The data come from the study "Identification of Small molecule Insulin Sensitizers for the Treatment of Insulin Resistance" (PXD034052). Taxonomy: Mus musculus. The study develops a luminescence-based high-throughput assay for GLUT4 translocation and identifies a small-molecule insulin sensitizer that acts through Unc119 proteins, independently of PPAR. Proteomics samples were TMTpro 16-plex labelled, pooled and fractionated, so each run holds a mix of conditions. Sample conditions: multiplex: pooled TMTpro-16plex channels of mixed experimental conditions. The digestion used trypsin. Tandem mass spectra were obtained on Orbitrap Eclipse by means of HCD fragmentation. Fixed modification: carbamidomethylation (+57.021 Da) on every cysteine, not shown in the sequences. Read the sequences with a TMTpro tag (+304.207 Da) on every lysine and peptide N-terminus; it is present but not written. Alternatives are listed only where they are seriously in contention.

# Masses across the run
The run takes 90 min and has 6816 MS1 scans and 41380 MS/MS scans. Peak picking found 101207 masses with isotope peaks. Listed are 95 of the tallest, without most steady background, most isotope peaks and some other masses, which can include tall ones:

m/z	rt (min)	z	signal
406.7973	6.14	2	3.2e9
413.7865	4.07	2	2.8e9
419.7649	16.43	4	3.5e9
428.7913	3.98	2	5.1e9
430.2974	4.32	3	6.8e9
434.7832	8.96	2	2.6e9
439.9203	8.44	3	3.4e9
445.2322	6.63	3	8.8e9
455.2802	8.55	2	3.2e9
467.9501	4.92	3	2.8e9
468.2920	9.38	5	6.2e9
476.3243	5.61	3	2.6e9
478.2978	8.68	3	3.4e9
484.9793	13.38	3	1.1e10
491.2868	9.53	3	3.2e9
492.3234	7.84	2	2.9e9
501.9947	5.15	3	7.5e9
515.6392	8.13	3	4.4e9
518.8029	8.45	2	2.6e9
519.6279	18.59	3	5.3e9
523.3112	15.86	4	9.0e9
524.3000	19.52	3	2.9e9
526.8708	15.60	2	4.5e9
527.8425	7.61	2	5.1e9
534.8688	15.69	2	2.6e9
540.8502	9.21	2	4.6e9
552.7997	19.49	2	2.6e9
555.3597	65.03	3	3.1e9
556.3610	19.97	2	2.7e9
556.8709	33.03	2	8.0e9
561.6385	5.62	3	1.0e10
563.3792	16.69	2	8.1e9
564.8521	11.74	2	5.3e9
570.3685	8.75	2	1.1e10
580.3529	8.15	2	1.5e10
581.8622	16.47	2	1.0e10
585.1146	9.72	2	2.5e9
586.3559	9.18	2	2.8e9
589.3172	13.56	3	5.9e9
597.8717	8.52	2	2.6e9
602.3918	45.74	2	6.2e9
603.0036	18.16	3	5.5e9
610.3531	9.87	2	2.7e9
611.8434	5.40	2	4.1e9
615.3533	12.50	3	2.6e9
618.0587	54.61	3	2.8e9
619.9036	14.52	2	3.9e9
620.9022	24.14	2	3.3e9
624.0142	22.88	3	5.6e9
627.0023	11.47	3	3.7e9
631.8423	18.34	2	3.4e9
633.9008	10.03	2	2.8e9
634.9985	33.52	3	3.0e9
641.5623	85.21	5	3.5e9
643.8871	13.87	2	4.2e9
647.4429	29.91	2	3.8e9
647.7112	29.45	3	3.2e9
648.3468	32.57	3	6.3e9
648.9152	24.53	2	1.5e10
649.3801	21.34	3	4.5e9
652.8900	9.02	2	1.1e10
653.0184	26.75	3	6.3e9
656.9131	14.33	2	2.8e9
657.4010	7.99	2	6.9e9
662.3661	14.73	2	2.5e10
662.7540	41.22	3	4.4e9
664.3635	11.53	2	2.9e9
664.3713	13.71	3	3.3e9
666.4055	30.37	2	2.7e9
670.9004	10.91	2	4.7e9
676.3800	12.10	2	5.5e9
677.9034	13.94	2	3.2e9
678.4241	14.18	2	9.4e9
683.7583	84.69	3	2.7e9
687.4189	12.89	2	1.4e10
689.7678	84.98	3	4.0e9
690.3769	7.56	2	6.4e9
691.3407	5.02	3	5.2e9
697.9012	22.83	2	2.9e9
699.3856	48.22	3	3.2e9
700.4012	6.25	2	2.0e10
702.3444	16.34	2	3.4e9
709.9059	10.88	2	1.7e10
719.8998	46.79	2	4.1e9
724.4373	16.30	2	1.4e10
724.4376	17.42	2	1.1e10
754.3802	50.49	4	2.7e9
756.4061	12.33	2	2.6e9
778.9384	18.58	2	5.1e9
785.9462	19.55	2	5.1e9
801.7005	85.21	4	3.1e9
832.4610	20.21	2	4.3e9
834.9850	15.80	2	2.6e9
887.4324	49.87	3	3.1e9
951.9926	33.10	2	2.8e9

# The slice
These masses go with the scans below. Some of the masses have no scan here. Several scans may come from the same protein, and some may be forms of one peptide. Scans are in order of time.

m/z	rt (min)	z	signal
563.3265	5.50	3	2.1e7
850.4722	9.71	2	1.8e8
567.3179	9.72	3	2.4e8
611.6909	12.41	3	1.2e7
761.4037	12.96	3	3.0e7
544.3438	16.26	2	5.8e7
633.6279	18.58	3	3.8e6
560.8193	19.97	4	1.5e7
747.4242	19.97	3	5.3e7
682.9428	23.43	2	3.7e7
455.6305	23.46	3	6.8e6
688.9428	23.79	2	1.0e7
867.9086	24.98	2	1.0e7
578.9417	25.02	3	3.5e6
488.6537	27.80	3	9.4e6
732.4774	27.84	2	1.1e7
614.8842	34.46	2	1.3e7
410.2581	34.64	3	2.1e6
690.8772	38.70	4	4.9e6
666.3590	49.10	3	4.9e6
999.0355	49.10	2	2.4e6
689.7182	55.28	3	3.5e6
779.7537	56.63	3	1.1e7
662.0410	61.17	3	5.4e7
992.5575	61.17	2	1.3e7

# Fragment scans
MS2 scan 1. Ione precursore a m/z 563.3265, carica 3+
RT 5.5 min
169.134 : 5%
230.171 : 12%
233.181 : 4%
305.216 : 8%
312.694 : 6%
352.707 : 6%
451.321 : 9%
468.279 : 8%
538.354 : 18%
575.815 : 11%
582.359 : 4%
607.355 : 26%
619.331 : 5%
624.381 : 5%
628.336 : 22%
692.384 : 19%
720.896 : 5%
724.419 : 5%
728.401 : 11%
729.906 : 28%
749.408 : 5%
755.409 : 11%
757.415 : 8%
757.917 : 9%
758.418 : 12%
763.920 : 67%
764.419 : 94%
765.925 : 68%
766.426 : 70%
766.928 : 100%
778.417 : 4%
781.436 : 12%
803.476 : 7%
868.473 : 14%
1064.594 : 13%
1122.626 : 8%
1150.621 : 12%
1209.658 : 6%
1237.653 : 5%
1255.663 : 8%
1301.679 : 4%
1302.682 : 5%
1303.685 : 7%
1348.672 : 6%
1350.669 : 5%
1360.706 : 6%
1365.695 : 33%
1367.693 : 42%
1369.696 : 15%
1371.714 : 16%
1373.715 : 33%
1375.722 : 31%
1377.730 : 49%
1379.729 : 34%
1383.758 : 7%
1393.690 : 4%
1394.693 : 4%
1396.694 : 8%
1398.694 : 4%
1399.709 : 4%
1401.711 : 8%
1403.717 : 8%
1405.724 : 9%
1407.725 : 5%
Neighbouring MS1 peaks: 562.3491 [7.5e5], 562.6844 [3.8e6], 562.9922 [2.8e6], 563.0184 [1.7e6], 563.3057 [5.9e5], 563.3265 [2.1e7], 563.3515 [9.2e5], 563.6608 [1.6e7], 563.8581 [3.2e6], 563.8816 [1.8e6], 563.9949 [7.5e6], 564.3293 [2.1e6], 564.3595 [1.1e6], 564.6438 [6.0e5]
Labelled peaks:
  305.22 cleaved tag
  312.69 b2 2+
  352.71 b3-NH3 2+
  451.32 y1
  468.28 b1
  538.35 y2
  575.82 b8 2+
  607.36 b2-NH3
  619.33 b9 2+
  624.38 b2
  724.42 y4
  764.42 y5-NH3
  781.44 y5
  803.48 b4-NH3
  868.47 y6
  1064.59 y8
  1122.63 a8
  1150.62 b8
  1209.66 a9
  1237.65 b9
First choice: YRPVSGGESK - 99%
Source protein: Collagen alpha-1(XII) chain (Col12a1, Q60847)

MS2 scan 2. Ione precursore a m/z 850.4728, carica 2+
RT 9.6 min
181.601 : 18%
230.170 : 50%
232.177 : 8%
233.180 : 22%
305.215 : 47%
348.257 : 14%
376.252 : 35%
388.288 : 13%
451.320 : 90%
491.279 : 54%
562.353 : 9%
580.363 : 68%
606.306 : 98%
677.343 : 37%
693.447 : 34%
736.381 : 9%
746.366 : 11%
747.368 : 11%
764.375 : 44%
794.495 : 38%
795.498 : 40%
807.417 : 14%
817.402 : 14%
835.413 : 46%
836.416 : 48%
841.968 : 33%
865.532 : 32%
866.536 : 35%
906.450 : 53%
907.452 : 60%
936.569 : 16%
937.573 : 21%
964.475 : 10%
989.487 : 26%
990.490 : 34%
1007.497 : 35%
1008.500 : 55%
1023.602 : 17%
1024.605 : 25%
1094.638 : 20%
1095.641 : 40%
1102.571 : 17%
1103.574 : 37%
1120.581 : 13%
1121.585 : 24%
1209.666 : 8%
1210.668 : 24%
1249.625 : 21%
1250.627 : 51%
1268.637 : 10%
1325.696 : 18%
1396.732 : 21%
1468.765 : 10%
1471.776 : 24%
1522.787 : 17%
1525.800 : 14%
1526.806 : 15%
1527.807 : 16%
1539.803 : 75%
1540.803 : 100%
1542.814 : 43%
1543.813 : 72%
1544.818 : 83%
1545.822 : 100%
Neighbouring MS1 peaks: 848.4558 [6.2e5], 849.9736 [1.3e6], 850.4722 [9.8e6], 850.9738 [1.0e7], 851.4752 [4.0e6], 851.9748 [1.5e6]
Labelled peaks:
  305.22 cleaved tag
  348.26 a1
  376.25 b1
  451.32 y1
  491.28 b2
  562.35 y2-H2O
  580.36 y2
  606.31 b3
  677.34 b4
  693.45 y3
  736.38 a5
  746.37 b5-H2O
  764.38 b5
  794.50 y4
  807.42 a6
  817.40 b6-H2O
  835.41 b6
  836.42 b6 13C
  865.53 y5
  906.45 b7
  907.45 b7 13C
  936.57 y6
  989.49 b8-H2O
  1007.50 b8
  1023.60 y7
  1094.64 y8
  1102.57 b9-H2O
  1120.58 b9
  1209.67 y9
  1249.63 b10
First choice: ADDASAATIEK - 99%
Source protein: WW domain-binding protein 11 (Wbp11, Q923D5)

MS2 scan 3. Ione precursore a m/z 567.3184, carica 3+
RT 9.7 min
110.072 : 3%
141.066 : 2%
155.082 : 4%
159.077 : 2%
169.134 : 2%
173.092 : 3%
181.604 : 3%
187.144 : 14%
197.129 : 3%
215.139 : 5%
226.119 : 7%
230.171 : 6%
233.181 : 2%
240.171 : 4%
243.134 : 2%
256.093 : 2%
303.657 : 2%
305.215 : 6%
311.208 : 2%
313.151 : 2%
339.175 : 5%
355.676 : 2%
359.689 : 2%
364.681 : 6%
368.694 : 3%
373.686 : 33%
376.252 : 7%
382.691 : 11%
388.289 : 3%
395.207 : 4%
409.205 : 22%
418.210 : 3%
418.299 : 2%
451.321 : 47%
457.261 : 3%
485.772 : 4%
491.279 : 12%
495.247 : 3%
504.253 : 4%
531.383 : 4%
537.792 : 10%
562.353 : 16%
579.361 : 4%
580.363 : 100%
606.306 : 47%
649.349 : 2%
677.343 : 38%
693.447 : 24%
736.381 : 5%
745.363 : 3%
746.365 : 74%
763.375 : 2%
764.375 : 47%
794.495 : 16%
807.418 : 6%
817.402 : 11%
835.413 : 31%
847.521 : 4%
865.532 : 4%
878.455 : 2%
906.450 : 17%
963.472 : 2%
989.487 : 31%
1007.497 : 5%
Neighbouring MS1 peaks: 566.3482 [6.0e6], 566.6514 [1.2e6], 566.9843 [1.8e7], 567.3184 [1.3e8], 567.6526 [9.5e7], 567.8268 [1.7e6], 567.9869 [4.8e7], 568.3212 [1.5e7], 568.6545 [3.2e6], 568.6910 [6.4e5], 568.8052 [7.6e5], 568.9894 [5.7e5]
The same neutral mass as scan 2, in a different charge state and at about the same time. Shared peaks include that scan's b6, b7, b8, y1, y2, y3, y4 and y5.
Labelled peaks:
  141.07 int(AS-H2O)
  155.08 int(AT-H2O)
  159.08 int(AS)
  173.09 int(AT)
  187.14 int(TI-CO)
  197.13 int(TI-H2O)
  215.14 int(TI)
  243.13 int(IE)
  305.22 cleaved tag
  376.25 b1
  451.32 y1
  491.28 b2
  562.35 y2-H2O
  580.36 y2
  606.31 b3
  649.35 a4
  677.34 b4
  693.45 y3
  736.38 a5
  746.37 b5-H2O
  764.38 b5
  794.50 y4
  807.42 a6
  817.40 b6-H2O
  835.41 b6
  847.52 y5-H2O
  865.53 y5
  878.46 a7
  906.45 b7
  989.49 b8-H2O
  1007.50 b8
First choice: ADDASAATIEK - 99%
Source protein: WW domain-binding protein 11 (Wbp11, Q923D5)

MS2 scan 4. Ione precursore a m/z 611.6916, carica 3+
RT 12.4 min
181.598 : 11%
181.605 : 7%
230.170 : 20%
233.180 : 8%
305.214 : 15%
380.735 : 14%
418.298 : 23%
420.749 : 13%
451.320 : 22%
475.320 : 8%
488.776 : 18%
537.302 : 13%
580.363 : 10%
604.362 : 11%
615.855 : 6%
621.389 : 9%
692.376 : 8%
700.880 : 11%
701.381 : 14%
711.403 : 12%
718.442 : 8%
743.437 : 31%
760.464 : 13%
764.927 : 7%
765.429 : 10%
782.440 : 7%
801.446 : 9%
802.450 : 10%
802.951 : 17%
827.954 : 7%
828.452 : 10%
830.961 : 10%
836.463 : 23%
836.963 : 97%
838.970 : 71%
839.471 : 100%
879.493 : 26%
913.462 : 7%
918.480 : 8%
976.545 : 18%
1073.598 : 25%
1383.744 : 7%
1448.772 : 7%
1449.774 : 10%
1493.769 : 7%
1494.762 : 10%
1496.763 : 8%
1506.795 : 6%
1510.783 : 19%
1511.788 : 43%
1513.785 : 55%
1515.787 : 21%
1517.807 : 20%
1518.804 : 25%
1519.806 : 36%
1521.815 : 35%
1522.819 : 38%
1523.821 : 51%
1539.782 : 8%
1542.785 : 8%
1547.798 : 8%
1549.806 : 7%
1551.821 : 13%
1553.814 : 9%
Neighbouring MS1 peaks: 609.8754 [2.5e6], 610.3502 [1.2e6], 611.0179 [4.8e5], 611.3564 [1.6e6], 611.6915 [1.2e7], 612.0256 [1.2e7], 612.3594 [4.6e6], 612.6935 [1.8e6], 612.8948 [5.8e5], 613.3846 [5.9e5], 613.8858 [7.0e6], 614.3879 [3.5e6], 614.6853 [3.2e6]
Labelled peaks:
  305.21 cleaved tag
  380.74 b4 2+
  418.30 b1
  420.75 b5-NH3 2+
  451.32 y1
  475.32 b2
  488.78 y6 2+
  537.30 y7 2+
  580.36 y2
  604.36 b3
  711.40 y3
  743.44 b4-NH3
  760.46 b4
  782.44 y4
  879.49 y5
  976.55 y6
  1073.60 y7
First choice: LGERPPPAMEK - 99%
Source protein: Protein FAM219B (Fam219b, Q14DQ1)

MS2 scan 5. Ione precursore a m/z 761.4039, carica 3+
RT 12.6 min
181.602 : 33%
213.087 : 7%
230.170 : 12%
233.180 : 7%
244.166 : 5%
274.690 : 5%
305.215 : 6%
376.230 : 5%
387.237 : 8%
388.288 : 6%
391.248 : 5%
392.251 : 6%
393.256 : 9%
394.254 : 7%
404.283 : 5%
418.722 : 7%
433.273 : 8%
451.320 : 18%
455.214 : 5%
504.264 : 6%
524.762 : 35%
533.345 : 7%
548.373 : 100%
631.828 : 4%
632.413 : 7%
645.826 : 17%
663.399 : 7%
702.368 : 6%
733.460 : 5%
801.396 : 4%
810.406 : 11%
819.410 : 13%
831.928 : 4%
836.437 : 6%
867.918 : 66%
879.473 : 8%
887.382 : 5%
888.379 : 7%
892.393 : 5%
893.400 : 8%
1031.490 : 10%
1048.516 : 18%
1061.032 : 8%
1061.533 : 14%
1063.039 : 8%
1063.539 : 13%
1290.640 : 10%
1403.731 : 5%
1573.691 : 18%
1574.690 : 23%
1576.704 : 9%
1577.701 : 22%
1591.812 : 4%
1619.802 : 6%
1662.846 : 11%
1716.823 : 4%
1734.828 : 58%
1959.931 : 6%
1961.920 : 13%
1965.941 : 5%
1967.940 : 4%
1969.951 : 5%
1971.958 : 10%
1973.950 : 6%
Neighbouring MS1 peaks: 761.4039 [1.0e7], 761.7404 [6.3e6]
Labelled peaks:
  213.09 int(PD)
  274.69 y2 2+
  305.22 cleaved tag
  418.72 b4 2+
  433.27 b1
  451.32 y1
  455.21 int(PDIE)
  524.76 b6 2+
  548.37 y2
  645.83 b8 2+
  663.40 y3
  702.37 b9 2+
  801.40 b11-H2O 2+
  810.41 b11 2+
  819.41 b4-NH3
  836.44 b4
  867.92 b12 2+
  879.47 y5
  1031.49 b6-NH3
  1048.52 b6
  1290.64 b8
  1403.73 b9
  1591.81 a11
  1619.80 b11
  1716.82 b12-H2O
  1734.83 b12
First choice: QSCRPDIEISEDPK - 99%
Source protein: Ribonuclease P protein subunit p38 (Rpp38, Q80UU2)

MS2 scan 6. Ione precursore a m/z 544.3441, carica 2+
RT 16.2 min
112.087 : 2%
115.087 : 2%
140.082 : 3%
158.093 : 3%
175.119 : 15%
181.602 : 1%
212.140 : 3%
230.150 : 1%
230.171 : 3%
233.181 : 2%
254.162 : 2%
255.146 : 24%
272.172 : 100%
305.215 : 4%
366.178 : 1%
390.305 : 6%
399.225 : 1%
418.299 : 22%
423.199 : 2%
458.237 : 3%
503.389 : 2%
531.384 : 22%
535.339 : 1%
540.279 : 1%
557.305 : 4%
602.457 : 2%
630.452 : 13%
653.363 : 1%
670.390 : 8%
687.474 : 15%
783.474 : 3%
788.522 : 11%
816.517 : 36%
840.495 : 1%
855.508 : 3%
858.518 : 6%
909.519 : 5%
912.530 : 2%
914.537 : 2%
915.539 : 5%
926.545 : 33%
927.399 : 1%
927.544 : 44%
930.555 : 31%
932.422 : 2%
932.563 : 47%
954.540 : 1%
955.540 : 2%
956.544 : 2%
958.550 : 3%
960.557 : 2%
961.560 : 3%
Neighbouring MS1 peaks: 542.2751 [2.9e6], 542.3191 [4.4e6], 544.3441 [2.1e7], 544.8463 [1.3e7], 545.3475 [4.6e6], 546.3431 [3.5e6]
Labelled peaks:
  112.09 Imm-R-NH3
  158.09 y1-NH3
  175.12 y1
  254.16 y2-H2O
  255.15 y2-NH3
  272.17 y2
  305.22 cleaved tag
  390.31 a1
  399.23 int(LVGE)
  418.30 b1
  458.24 y4
  503.39 a2
  531.38 b2
  535.34 prec-H2O 2+
  540.28 y5-NH3
  557.31 y5
  602.46 a3
  630.45 b3
  653.36 y6-NH3
  670.39 y6
  687.47 b4
  788.52 a5
  816.52 b5
First choice: LLVGEPR - 99%
Source protein: Mitochondrial Rho GTPase 1 (Rhot1, Q8BG51)

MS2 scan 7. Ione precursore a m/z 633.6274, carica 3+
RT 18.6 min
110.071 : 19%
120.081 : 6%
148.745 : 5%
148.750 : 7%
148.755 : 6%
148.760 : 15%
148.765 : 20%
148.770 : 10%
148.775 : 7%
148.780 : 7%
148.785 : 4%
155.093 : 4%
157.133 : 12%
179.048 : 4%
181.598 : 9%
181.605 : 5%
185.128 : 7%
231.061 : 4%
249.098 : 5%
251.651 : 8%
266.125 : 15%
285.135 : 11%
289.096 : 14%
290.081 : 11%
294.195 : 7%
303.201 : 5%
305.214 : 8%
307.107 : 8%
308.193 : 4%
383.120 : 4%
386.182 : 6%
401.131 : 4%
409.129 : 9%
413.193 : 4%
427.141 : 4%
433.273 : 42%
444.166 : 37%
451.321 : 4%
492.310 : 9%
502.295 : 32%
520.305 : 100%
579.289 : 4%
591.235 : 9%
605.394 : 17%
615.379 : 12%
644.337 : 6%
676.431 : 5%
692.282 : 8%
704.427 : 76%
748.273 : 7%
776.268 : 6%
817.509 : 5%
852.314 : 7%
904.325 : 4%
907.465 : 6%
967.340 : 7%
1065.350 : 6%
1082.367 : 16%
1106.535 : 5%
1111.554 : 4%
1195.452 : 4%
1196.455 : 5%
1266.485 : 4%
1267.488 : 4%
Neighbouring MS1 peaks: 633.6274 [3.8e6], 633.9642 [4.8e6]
Labelled peaks:
  110.07 Imm-H
  120.08 Imm-F
  157.13 int(IA-CO)
  179.05 y1
  185.13 int(IA)
  231.06 int(DD)
  266.13 int(HQ)
  285.14 int(FH)
  289.10 y2-H2O
  290.08 y2-NH3
  305.21 cleaved tag
  307.11 y2
  386.18 int(TFH)
  413.19 int(FHQ)
  427.14 y3-NH3
  433.27 b1
  444.17 y3
  492.31 a2
  502.30 b2-H2O
  520.31 b2
  591.24 y4
  605.39 a3
  615.38 b3-H2O
  676.43 a4
  692.28 y5
  704.43 b4
  817.51 b5
  852.31 y6
  967.34 y7
  1065.35 y8-NH3
  1082.37 y8
  1195.45 y9
  1196.46 y9 13C
  1266.49 y10
  1267.49 y10 13C
First choice: QSIAIDDCTFHQC - 99%
Source protein: AP-2 complex subunit mu (Ap2m1, P84091)

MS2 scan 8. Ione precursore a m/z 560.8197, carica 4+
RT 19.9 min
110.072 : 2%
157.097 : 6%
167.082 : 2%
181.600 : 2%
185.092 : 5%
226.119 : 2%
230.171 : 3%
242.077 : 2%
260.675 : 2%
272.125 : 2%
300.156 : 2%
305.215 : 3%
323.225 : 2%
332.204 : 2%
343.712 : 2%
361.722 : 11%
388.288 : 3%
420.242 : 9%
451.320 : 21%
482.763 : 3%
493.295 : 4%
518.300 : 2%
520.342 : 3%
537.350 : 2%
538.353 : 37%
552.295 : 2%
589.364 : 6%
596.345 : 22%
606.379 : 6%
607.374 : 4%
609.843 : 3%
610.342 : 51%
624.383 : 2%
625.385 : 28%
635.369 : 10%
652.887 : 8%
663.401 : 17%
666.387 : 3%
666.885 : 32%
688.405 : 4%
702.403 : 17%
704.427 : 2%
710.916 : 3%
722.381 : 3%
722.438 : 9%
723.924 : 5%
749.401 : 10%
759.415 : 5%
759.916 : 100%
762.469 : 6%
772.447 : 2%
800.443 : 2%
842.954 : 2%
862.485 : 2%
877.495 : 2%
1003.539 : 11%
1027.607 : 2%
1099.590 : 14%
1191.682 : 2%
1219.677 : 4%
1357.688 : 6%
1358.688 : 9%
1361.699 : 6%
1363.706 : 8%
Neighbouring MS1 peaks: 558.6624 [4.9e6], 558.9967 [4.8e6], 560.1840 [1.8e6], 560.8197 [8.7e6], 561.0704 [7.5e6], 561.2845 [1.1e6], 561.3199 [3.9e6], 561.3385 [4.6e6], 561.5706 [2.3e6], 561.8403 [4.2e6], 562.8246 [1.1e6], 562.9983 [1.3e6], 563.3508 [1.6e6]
Labelled peaks:
  157.10 int(VG)
  167.08 int(PS-H2O)
  185.09 int(PS)
  226.12 int(PQ)
  260.68 y2-H2O 2+
  272.13 int(PSS)
  300.16 int(IAD)
  305.22 cleaved tag
  361.72 y4 2+
  420.24 b1
  451.32 y1
  482.76 b5 2+
  520.34 y2-H2O
  538.35 y2
  552.30 b7-NH3 2+
  607.37 y3-H2O
  610.34 b8 2+
  625.39 y3
  666.89 b9 2+
  702.40 b10 2+
  704.43 y4-H2O
  722.38 b3-NH3
  722.44 y4
  759.92 b11 2+
  842.95 b13-H2O 2+
  1191.68 a8
  1219.68 b8
First choice: DYRPQVGVIADPSSK - 99%
Source protein: Collagen alpha-1(XII) chain (Col12a1, Q60847)

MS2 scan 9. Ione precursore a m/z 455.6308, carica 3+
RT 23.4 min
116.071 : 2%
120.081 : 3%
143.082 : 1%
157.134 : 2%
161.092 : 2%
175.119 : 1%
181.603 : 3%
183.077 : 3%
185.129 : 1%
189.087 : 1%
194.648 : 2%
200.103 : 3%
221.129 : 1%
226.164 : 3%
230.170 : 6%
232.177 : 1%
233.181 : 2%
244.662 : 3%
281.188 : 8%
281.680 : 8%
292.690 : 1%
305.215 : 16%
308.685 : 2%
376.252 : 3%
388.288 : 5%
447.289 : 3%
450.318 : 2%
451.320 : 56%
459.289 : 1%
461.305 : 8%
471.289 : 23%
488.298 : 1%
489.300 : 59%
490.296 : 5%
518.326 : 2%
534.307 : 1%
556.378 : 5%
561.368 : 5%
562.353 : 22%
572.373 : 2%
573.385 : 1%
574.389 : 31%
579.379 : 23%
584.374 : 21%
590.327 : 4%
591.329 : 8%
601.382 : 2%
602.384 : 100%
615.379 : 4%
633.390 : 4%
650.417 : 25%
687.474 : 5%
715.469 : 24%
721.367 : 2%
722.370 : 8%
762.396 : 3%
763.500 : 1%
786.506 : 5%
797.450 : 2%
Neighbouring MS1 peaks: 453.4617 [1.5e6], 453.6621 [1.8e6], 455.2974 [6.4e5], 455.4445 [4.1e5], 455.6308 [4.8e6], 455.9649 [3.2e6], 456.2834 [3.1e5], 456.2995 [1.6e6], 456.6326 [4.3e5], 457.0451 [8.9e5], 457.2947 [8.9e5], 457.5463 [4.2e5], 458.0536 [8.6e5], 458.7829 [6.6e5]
Labelled peaks:
  157.13 int(LA-CO)
  185.13 int(LA)
  200.10 int(AQ)
  226.16 y1 2+
  281.68 y2-NH3 2+
  305.22 cleaved tag
  451.32 y1
  461.31 a2
  471.29 b2-H2O
  489.30 b2
  561.37 y2-H2O
  562.35 y2-NH3
  574.39 a3
  579.38 y2
  584.37 b3-H2O
  602.38 b3
  633.39 y3-NH3
  650.42 y3
  687.47 a4
  715.47 b4
  763.50 y4
  786.51 b5
First choice: PSLLAQK - 98%
Source protein: AP-2 complex subunit mu (Ap2m1, P84091)

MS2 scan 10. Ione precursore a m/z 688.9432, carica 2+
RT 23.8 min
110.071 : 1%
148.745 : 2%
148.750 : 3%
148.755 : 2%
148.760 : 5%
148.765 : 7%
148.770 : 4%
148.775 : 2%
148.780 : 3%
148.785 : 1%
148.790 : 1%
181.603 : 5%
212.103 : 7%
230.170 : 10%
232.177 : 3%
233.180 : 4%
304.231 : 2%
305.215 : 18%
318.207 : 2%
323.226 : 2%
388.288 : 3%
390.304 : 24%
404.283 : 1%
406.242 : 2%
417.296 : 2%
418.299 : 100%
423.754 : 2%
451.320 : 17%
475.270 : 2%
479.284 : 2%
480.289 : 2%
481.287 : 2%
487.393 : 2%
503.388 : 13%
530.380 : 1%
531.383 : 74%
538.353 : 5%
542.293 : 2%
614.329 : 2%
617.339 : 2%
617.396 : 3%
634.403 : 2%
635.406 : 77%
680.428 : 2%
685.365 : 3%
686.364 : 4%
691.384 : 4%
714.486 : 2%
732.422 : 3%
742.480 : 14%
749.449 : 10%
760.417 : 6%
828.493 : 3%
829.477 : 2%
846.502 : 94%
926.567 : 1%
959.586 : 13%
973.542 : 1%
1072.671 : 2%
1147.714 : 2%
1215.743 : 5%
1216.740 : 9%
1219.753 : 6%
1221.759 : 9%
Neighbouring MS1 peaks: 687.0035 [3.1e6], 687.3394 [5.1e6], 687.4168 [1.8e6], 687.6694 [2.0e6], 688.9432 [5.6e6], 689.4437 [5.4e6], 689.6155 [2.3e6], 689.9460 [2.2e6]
Labelled peaks:
  212.10 int(PN)
  305.22 cleaved tag
  390.30 a1
  418.30 b1
  423.75 y5 2+
  451.32 y1
  503.39 a2
  531.38 b2
  538.35 y2
  617.40 y3-H2O
  635.41 y3
  680.43 prec-NH3 2+
  714.49 a4
  732.42 y4-NH3
  742.48 b4
  749.45 y4
  828.49 y5-H2O
  829.48 y5-NH3
  846.50 y5
  926.57 b6
  959.59 y6
First choice: LIPNPSK - 99%
Source protein: Ribonuclease P protein subunit p38 (Rpp38, Q80UU2)

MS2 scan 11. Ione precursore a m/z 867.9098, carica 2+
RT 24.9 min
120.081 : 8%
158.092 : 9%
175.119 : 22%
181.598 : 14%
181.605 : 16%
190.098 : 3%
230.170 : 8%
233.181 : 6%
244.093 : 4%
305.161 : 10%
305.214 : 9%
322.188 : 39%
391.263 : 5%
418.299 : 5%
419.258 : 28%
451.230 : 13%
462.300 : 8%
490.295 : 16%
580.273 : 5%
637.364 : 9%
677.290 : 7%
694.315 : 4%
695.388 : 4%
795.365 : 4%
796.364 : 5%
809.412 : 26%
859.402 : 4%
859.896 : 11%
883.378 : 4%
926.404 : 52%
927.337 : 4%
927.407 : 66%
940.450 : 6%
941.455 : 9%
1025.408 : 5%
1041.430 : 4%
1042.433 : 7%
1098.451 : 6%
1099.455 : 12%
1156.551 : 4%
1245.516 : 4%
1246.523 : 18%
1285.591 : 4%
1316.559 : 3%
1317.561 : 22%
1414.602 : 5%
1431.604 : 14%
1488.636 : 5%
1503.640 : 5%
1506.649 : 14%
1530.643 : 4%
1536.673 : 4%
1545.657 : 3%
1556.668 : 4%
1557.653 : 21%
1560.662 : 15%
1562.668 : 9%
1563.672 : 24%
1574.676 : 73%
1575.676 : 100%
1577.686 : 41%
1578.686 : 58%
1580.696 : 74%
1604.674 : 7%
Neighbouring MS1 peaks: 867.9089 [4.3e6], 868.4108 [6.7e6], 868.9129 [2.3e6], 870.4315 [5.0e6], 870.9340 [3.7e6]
Labelled peaks:
  120.08 Imm-F
  158.09 y1-NH3
  175.12 y1
  305.16 y2-NH3
  305.21 cleaved tag
  322.19 y2
  391.26 a1
  419.26 b1
  451.23 y3
  462.30 a2
  490.30 b2
  580.27 y4
  637.36 b3
  677.29 y5-NH3
  694.32 y5
  795.37 y6
  809.41 b5
  859.40 prec-NH3 2+
  926.40 y7
  940.45 b6
  1041.43 y8
  1098.45 y9
  1245.52 y10
  1316.56 y11
First choice: NAFGDMTNEEFR - 99%
Source protein: Procathepsin L (Ctsl, P06797)

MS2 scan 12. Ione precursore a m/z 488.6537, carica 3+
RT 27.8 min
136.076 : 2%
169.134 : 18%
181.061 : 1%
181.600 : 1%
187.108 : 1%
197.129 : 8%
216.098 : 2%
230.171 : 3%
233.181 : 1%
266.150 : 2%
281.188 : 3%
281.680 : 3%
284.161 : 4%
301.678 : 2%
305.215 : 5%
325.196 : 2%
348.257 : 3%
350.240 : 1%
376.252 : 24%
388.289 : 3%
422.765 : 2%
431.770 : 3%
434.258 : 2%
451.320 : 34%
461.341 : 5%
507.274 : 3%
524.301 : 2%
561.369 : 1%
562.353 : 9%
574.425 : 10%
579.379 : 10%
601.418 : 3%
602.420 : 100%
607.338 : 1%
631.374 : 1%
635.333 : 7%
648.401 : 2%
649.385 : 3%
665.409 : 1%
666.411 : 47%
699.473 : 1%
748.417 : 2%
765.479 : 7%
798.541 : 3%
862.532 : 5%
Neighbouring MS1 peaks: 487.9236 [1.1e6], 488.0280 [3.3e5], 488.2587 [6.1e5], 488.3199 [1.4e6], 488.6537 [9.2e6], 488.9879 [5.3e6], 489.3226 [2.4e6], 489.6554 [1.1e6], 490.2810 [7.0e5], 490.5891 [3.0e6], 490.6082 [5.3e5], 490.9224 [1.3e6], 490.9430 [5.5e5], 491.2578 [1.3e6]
Labelled peaks:
  169.13 int(PV-CO)
  187.11 int(VS)
  197.13 int(PV)
  216.10 int(SQ)
  266.15 int(PVS-H2O)
  281.68 y2-NH3 2+
  284.16 int(PVS)
  305.22 cleaved tag
  325.20 y3-NH3 2+
  348.26 a1
  376.25 b1
  422.77 y5-H2O 2+
  431.77 y5 2+
  451.32 y1
  461.34 a2
  561.37 y2-H2O
  562.35 y2-NH3
  574.43 a3
  579.38 y2
  602.42 b3
  648.40 y3-H2O
  649.39 y3-NH3
  666.41 y3
  699.47 b4
  765.48 y4
  798.54 b5
  862.53 y5
First choice: ALIPVSQK - 99%
Source protein: Denticleless protein homolog (Dtl, Q3TLR7)

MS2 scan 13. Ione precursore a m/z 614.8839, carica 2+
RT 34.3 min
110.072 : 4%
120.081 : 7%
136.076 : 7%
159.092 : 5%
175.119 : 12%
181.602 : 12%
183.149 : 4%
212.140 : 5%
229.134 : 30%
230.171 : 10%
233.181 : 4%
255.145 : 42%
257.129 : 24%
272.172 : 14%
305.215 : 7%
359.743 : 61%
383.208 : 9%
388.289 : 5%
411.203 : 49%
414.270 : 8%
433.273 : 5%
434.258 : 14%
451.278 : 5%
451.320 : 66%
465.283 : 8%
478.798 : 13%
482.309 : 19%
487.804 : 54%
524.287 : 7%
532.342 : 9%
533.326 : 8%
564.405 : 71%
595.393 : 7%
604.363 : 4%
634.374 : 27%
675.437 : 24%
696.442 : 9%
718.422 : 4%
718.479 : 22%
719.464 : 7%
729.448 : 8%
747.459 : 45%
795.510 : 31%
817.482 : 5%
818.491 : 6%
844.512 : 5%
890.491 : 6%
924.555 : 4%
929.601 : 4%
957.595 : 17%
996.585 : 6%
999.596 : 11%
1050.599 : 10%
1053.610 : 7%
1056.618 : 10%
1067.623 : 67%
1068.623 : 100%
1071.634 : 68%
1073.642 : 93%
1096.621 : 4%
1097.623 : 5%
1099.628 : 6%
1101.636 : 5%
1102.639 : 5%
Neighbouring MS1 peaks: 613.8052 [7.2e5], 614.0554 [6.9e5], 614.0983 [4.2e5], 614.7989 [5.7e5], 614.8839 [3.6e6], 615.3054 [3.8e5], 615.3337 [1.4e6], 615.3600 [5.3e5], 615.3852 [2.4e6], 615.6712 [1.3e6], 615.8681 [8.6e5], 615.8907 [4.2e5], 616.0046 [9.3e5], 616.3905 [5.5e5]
Labelled peaks:
  175.12 y1
  255.15 y2-NH3
  272.17 y2
  305.22 cleaved tag
  434.26 b1
  465.28 y4-NH3
  482.31 y4
  533.33 b2
  595.39 y5
  634.37 b3
  696.44 y6
  719.46 a4
  729.45 b4-H2O
  747.46 b4
  795.51 y7
  844.51 b5
  929.60 a6
  957.60 b6
First choice: EVTLPLPR - 99%
Source protein: Collagen alpha-1(XII) chain (Col12a1, Q60847)

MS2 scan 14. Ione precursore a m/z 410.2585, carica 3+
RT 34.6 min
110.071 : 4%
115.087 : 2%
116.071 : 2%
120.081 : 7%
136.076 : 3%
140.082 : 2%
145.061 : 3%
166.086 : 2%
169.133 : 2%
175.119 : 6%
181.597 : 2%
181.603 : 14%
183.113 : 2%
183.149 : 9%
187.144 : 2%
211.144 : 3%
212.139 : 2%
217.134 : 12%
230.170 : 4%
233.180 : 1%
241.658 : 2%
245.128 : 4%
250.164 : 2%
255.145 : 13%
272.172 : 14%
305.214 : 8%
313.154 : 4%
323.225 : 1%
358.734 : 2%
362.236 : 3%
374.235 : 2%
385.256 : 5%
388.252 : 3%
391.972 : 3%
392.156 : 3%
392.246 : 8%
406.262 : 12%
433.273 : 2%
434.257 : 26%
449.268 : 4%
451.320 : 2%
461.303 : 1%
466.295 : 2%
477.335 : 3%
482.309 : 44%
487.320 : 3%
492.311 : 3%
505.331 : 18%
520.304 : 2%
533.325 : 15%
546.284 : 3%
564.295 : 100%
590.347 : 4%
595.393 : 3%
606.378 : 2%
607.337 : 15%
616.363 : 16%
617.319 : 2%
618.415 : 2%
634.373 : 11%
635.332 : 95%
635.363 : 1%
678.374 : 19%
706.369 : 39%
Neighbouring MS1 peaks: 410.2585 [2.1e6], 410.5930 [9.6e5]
Same neutral mass as scan 13, at another charge and at about the same time. Shared peaks include that scan's b1, b2, b3, y1, y2, y4 and y5.
Labelled peaks:
  175.12 y1
  241.66 y4 2+
  255.15 y2-NH3
  272.17 y2
  305.21 cleaved tag
  385.26 y3
  406.26 a1
  434.26 b1
  482.31 y4
  505.33 a2
  533.33 b2
  595.39 y5
  606.38 a3
  616.36 b3-H2O
  634.37 b3
First choice: EVTLPLPR - 99%
Source protein: Collagen alpha-1(XII) chain (Col12a1, Q60847)

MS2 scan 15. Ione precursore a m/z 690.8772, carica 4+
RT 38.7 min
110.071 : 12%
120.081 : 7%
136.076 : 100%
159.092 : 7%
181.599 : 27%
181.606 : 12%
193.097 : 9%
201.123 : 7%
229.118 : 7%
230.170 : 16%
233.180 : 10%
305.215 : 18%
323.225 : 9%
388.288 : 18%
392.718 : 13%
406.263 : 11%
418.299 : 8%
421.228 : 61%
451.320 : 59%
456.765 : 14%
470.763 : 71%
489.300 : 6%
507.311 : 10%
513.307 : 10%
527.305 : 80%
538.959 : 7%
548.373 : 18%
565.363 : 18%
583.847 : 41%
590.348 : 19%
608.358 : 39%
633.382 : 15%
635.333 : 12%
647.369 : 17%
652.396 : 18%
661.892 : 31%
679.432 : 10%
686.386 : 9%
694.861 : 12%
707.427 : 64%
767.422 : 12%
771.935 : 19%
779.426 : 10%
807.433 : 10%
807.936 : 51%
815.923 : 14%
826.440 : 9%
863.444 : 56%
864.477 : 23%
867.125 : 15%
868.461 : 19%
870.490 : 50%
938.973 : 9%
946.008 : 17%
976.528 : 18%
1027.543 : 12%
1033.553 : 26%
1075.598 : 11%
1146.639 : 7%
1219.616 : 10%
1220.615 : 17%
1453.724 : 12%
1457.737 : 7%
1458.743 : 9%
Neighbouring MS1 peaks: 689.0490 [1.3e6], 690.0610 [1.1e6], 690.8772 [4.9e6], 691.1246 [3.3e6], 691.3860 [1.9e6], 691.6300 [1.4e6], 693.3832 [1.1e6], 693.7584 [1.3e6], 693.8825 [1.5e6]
Labelled peaks:
  110.07 Imm-H
  136.08 Imm-Y
  201.12 int(LD-CO)
  229.12 int(LD)
  305.22 cleaved tag
  392.72 b4 2+
  421.23 b5 2+
  451.32 y1
  470.76 b6 2+
  527.31 b7 2+
  565.36 y2
  583.85 b8 2+
  633.38 b9 2+
  647.37 b3
  652.40 y3
  661.89 b10 2+
  767.42 y4
  771.94 b12 2+
First choice: NLDHGVLLVGYGYEGTDSNK picked at isotope +1 - 90%
Source protein: Procathepsin L (Ctsl, P06797)

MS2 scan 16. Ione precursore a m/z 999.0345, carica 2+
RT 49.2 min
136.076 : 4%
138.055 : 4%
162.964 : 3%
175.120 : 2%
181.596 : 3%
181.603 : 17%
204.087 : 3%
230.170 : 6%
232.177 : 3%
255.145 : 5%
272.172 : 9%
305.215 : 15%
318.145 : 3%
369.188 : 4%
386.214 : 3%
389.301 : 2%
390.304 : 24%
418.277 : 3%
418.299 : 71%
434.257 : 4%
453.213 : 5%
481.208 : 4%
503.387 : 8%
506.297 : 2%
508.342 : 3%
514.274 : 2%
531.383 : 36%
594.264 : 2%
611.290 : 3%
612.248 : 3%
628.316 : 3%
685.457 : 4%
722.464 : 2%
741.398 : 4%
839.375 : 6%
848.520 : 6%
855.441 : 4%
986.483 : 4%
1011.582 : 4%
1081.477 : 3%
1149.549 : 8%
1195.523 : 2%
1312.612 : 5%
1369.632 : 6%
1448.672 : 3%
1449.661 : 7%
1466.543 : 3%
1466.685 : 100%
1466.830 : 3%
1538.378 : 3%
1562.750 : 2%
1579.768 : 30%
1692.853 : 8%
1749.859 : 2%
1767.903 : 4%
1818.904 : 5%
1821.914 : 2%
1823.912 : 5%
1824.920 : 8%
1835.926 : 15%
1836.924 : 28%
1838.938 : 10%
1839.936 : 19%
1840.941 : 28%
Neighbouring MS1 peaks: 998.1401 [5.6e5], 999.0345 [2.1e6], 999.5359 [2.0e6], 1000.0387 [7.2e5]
Labelled peaks:
  136.08 Imm-Y
  175.12 y1
  255.15 y2-NH3
  272.17 y2
  305.22 cleaved tag
  318.15 int(PGY)
  369.19 y3-NH3
  386.21 y3
  390.30 a1
  418.30 b1
  481.21 int(PGYY)
  503.39 a2
  514.27 y4
  531.38 b2
  611.29 y5-NH3
  612.25 int(PGYYM)
  628.32 y5
  685.46 b4
  741.40 y6
  848.52 b5
  855.44 y7
  986.48 y8
  1011.58 b6
  1149.55 y9
  1312.61 y10
  1369.63 y11
  1449.66 y12-NH3
  1466.69 y12
  1562.75 y13-NH3
  1579.77 y13
First choice: LLPGYYMNLNQNPR - 99%
Source protein: Phosphatidylinositol 4-phosphate 5-kinase type-1 alpha (Pip5k1a, P70182) (or a close relative)

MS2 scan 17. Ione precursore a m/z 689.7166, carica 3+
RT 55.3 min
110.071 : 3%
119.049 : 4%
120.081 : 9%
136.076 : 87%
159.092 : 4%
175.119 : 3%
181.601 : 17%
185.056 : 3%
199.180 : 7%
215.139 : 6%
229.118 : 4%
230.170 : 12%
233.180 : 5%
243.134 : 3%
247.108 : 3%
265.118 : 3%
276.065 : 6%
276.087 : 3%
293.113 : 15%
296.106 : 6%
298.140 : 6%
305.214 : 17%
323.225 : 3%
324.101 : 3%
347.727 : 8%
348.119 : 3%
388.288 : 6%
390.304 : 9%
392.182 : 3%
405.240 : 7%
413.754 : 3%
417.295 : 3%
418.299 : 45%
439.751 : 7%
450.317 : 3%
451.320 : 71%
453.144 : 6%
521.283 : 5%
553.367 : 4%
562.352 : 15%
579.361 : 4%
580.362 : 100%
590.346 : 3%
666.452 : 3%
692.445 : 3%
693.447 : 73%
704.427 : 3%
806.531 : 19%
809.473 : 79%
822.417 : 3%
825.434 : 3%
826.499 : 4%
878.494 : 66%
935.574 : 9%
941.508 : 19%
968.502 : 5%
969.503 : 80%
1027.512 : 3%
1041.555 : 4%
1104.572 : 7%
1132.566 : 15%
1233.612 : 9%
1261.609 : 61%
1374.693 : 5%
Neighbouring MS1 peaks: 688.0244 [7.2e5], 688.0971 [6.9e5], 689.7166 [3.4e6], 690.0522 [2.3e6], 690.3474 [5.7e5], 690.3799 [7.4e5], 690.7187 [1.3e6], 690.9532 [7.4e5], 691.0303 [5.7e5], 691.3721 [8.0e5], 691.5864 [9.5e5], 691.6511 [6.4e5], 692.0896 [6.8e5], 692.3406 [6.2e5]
Labelled peaks:
  136.08 Imm-Y
  215.14 int(EI-CO)
  229.12 int(ID)
  243.13 int(EI)
  265.12 int(YE-CO)
  276.07 int(DC)
  293.11 int(YE)
  296.11 int(CY-CO)
  305.21 cleaved tag
  324.10 int(CY)
  390.30 a1
  392.18 int(YID)
  418.30 b1
  451.32 y1
  453.14 int(CYE)
  553.37 a2
  562.35 y2-H2O
  580.36 y2
  666.45 a3
  693.45 y3
  806.53 y4
  809.47 b4
  935.57 y5
  941.51 a5
  969.50 b5
  1104.57 a6
  1132.57 b6
  1233.61 a7
  1261.61 b7
  1374.69 b8
First choice: IYIDCYEIIEK - 99%
Source protein: Collagen alpha-1(XII) chain (Col12a1, Q60847)

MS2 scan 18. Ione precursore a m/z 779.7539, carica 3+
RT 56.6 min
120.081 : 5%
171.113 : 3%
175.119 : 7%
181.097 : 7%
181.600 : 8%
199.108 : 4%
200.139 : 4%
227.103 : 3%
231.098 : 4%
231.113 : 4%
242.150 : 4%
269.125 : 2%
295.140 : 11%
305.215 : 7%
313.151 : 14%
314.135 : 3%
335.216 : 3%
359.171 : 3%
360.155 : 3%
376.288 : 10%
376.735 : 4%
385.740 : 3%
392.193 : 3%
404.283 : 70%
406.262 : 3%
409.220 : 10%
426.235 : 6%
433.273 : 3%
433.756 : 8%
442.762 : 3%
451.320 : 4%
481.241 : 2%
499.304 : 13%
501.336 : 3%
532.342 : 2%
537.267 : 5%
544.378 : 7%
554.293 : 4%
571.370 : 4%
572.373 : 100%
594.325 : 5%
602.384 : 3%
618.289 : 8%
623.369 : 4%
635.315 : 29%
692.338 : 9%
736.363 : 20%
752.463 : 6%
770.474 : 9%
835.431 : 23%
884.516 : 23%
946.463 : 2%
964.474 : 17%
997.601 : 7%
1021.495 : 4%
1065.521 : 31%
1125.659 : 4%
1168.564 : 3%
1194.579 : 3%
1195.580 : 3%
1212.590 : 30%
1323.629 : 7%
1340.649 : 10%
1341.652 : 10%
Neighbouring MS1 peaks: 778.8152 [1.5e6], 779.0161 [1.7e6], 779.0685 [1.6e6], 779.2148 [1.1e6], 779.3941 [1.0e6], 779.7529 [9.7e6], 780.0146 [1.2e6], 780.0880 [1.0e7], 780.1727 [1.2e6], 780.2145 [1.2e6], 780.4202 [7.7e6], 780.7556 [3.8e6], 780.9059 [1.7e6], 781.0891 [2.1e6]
Labelled peaks:
  120.08 Imm-F
  171.11 int(PT-CO)
  175.12 y1
  181.10 int(PT-H2O)
  199.11 int(PT)
  227.10 int(PE)
  231.10 int(TE)
  242.15 int(LQ)
  295.14 int(PTN-H2O)
  305.22 cleaved tag
  313.15 int(PTN)
  314.14 int(PES)
  376.29 a1
  392.19 y3-NH3
  404.28 b1
  409.22 y3
  426.24 int(PTNL)
  481.24 int(PAPTN)
  501.34 b2
  544.38 a3
  554.29 int(PTNLQ)
  572.37 b3
  594.33 int(PAPTNL)
  618.29 y5-NH3
  635.32 y5
  736.36 y6
  752.46 b5-H2O
  770.47 b5
  835.43 y7
  884.52 b6
  946.46 y8-H2O
  964.47 y8
  997.60 b7
  1065.52 y9
  1125.66 b8
  1194.58 y10-H2O
  1195.58 y10-H2O 13C
  1212.59 y10
  1323.63 y11-NH3
  1340.65 y11
  1341.65 y11 13C
First choice: VPAPTNLQFTEVTPESFR - 99%
Source protein: Collagen alpha-1(XII) chain (Col12a1, Q60847)

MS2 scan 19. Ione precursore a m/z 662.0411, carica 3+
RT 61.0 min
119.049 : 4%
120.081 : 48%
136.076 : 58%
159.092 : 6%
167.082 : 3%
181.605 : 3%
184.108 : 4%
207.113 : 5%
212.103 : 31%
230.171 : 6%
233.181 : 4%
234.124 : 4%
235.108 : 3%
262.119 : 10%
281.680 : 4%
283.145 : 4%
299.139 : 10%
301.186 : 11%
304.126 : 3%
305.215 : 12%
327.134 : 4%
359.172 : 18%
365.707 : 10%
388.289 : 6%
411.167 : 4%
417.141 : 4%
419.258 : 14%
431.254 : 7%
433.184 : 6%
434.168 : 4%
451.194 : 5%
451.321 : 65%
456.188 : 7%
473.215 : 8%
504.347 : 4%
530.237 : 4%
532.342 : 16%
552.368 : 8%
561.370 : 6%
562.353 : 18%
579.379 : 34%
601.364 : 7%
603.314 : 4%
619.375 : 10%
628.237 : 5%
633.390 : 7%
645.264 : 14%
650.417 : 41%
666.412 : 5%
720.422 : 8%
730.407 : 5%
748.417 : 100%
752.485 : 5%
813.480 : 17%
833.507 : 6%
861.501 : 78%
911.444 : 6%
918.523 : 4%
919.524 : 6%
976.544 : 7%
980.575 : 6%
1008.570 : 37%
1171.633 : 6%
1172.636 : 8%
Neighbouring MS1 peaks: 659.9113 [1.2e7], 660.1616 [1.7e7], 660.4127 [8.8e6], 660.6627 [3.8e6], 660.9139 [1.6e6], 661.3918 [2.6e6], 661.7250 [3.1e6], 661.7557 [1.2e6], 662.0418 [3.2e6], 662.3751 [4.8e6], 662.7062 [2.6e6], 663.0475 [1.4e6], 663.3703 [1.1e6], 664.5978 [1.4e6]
Labelled peaks:
  120.08 Imm-F
  136.08 Imm-Y
  207.11 int(YA-CO)
  235.11 int(YA)
  281.68 y2-NH3 2+
  299.14 int(YY-CO)
  305.22 cleaved tag
  327.13 int(YY)
  419.26 b1
  451.32 y1
  504.35 a2
  532.34 b2
  561.37 y2-H2O
  562.35 y2-NH3
  579.38 y2
  601.36 b3-H2O
  619.38 b3
  633.39 y3-NH3
  650.42 y3
  720.42 a4
  730.41 b4-H2O
  748.42 b4
  813.48 y4
  833.51 a5
  861.50 b5
  976.54 y5
  980.58 a6
  1008.57 b6
  1171.63 b7
  1172.64 b7 13C
First choice: NISELFYYAQK - 99%
Source protein: Mitochondrial Rho GTPase 1 (Rhot1, Q8BG51) (or a close relative)

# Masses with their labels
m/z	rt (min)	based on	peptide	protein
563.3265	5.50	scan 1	YRPVSGGESK	Col12a1
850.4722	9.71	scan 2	ADDASAATIEK	Wbp11
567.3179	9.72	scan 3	ADDASAATIEK	Wbp11
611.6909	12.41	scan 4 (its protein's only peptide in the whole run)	LGERPPPAMEK	Fam219b (rests on one peptide)
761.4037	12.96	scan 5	QSCRPDIEISEDPK	Rpp38
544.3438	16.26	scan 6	LLVGEPR	Rhot1
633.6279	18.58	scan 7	QSIAIDDCTFHQC	Ap2m1
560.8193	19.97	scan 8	DYRPQVGVIADPSSK	Col12a1
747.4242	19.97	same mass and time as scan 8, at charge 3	DYRPQVGVIADPSSK	Col12a1
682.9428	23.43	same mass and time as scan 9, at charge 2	PSLLAQK	Ap2m1
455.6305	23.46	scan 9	PSLLAQK	Ap2m1
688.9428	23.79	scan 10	LIPNPSK	Rpp38
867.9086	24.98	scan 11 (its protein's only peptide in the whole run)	NAFGDMTNEEFR	Ctsl (rests on one peptide)
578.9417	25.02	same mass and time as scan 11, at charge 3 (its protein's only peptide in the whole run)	NAFGDMTNEEFR	Ctsl (rests on one peptide)
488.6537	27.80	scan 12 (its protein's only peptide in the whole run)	ALIPVSQK	Dtl (rests on one peptide)
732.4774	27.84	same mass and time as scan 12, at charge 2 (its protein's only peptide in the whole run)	ALIPVSQK	Dtl (rests on one peptide)
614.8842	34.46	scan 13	EVTLPLPR	Col12a1
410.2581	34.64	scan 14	EVTLPLPR	Col12a1
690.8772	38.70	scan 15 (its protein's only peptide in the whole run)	NLDHGVLLVGYGYEGTDSNK picked at isotope +1	Ctsl (rests on one peptide)
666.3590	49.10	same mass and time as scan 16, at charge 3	LLPGYYMNLNQNPR	Pip5k1a (or a close relative)
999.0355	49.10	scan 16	LLPGYYMNLNQNPR	Pip5k1a (or a close relative)
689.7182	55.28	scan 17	IYIDCYEIIEK	Col12a1
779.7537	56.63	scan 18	VPAPTNLQFTEVTPESFR	Col12a1
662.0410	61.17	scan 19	NISELFYYAQK	Rhot1 (or a close relative)
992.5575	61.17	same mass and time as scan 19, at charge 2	NISELFYYAQK	Rhot1 (or a close relative)

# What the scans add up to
- Scans 1, 8, 13, 14, 17 and 18: 5 peptides of Collagen alpha-1(XII) chain (Col12a1, Q60847). These scans cover residues 757-766, 1561-1568, 1655-1672, 2605-2619 and 2664-2674 of its 3120 residues.
- Scans 5 and 10: 2 peptides of Ribonuclease P protein subunit p38 (Rpp38, Q80UU2). These scans cover residues 75-88 and 261-267 of its 280 residues.
- Scans 6 and 19: 2 peptides of Mitochondrial Rho GTPase 1 (Rhot1, Q8BG51). These scans cover residues 21-27 and 167-177 of its 631 residues. 1 of the peptides could also come from a close relative.
- Scans 7 and 9: 2 peptides of AP-2 complex subunit mu (Ap2m1, P84091). These scans cover residues 239-251 and 313-319 of its 435 residues.
- Scans 11 and 15: 2 peptides of Procathepsin L (Ctsl, P06797). These scans cover residues 78-89 and 273-292 of its 334 residues.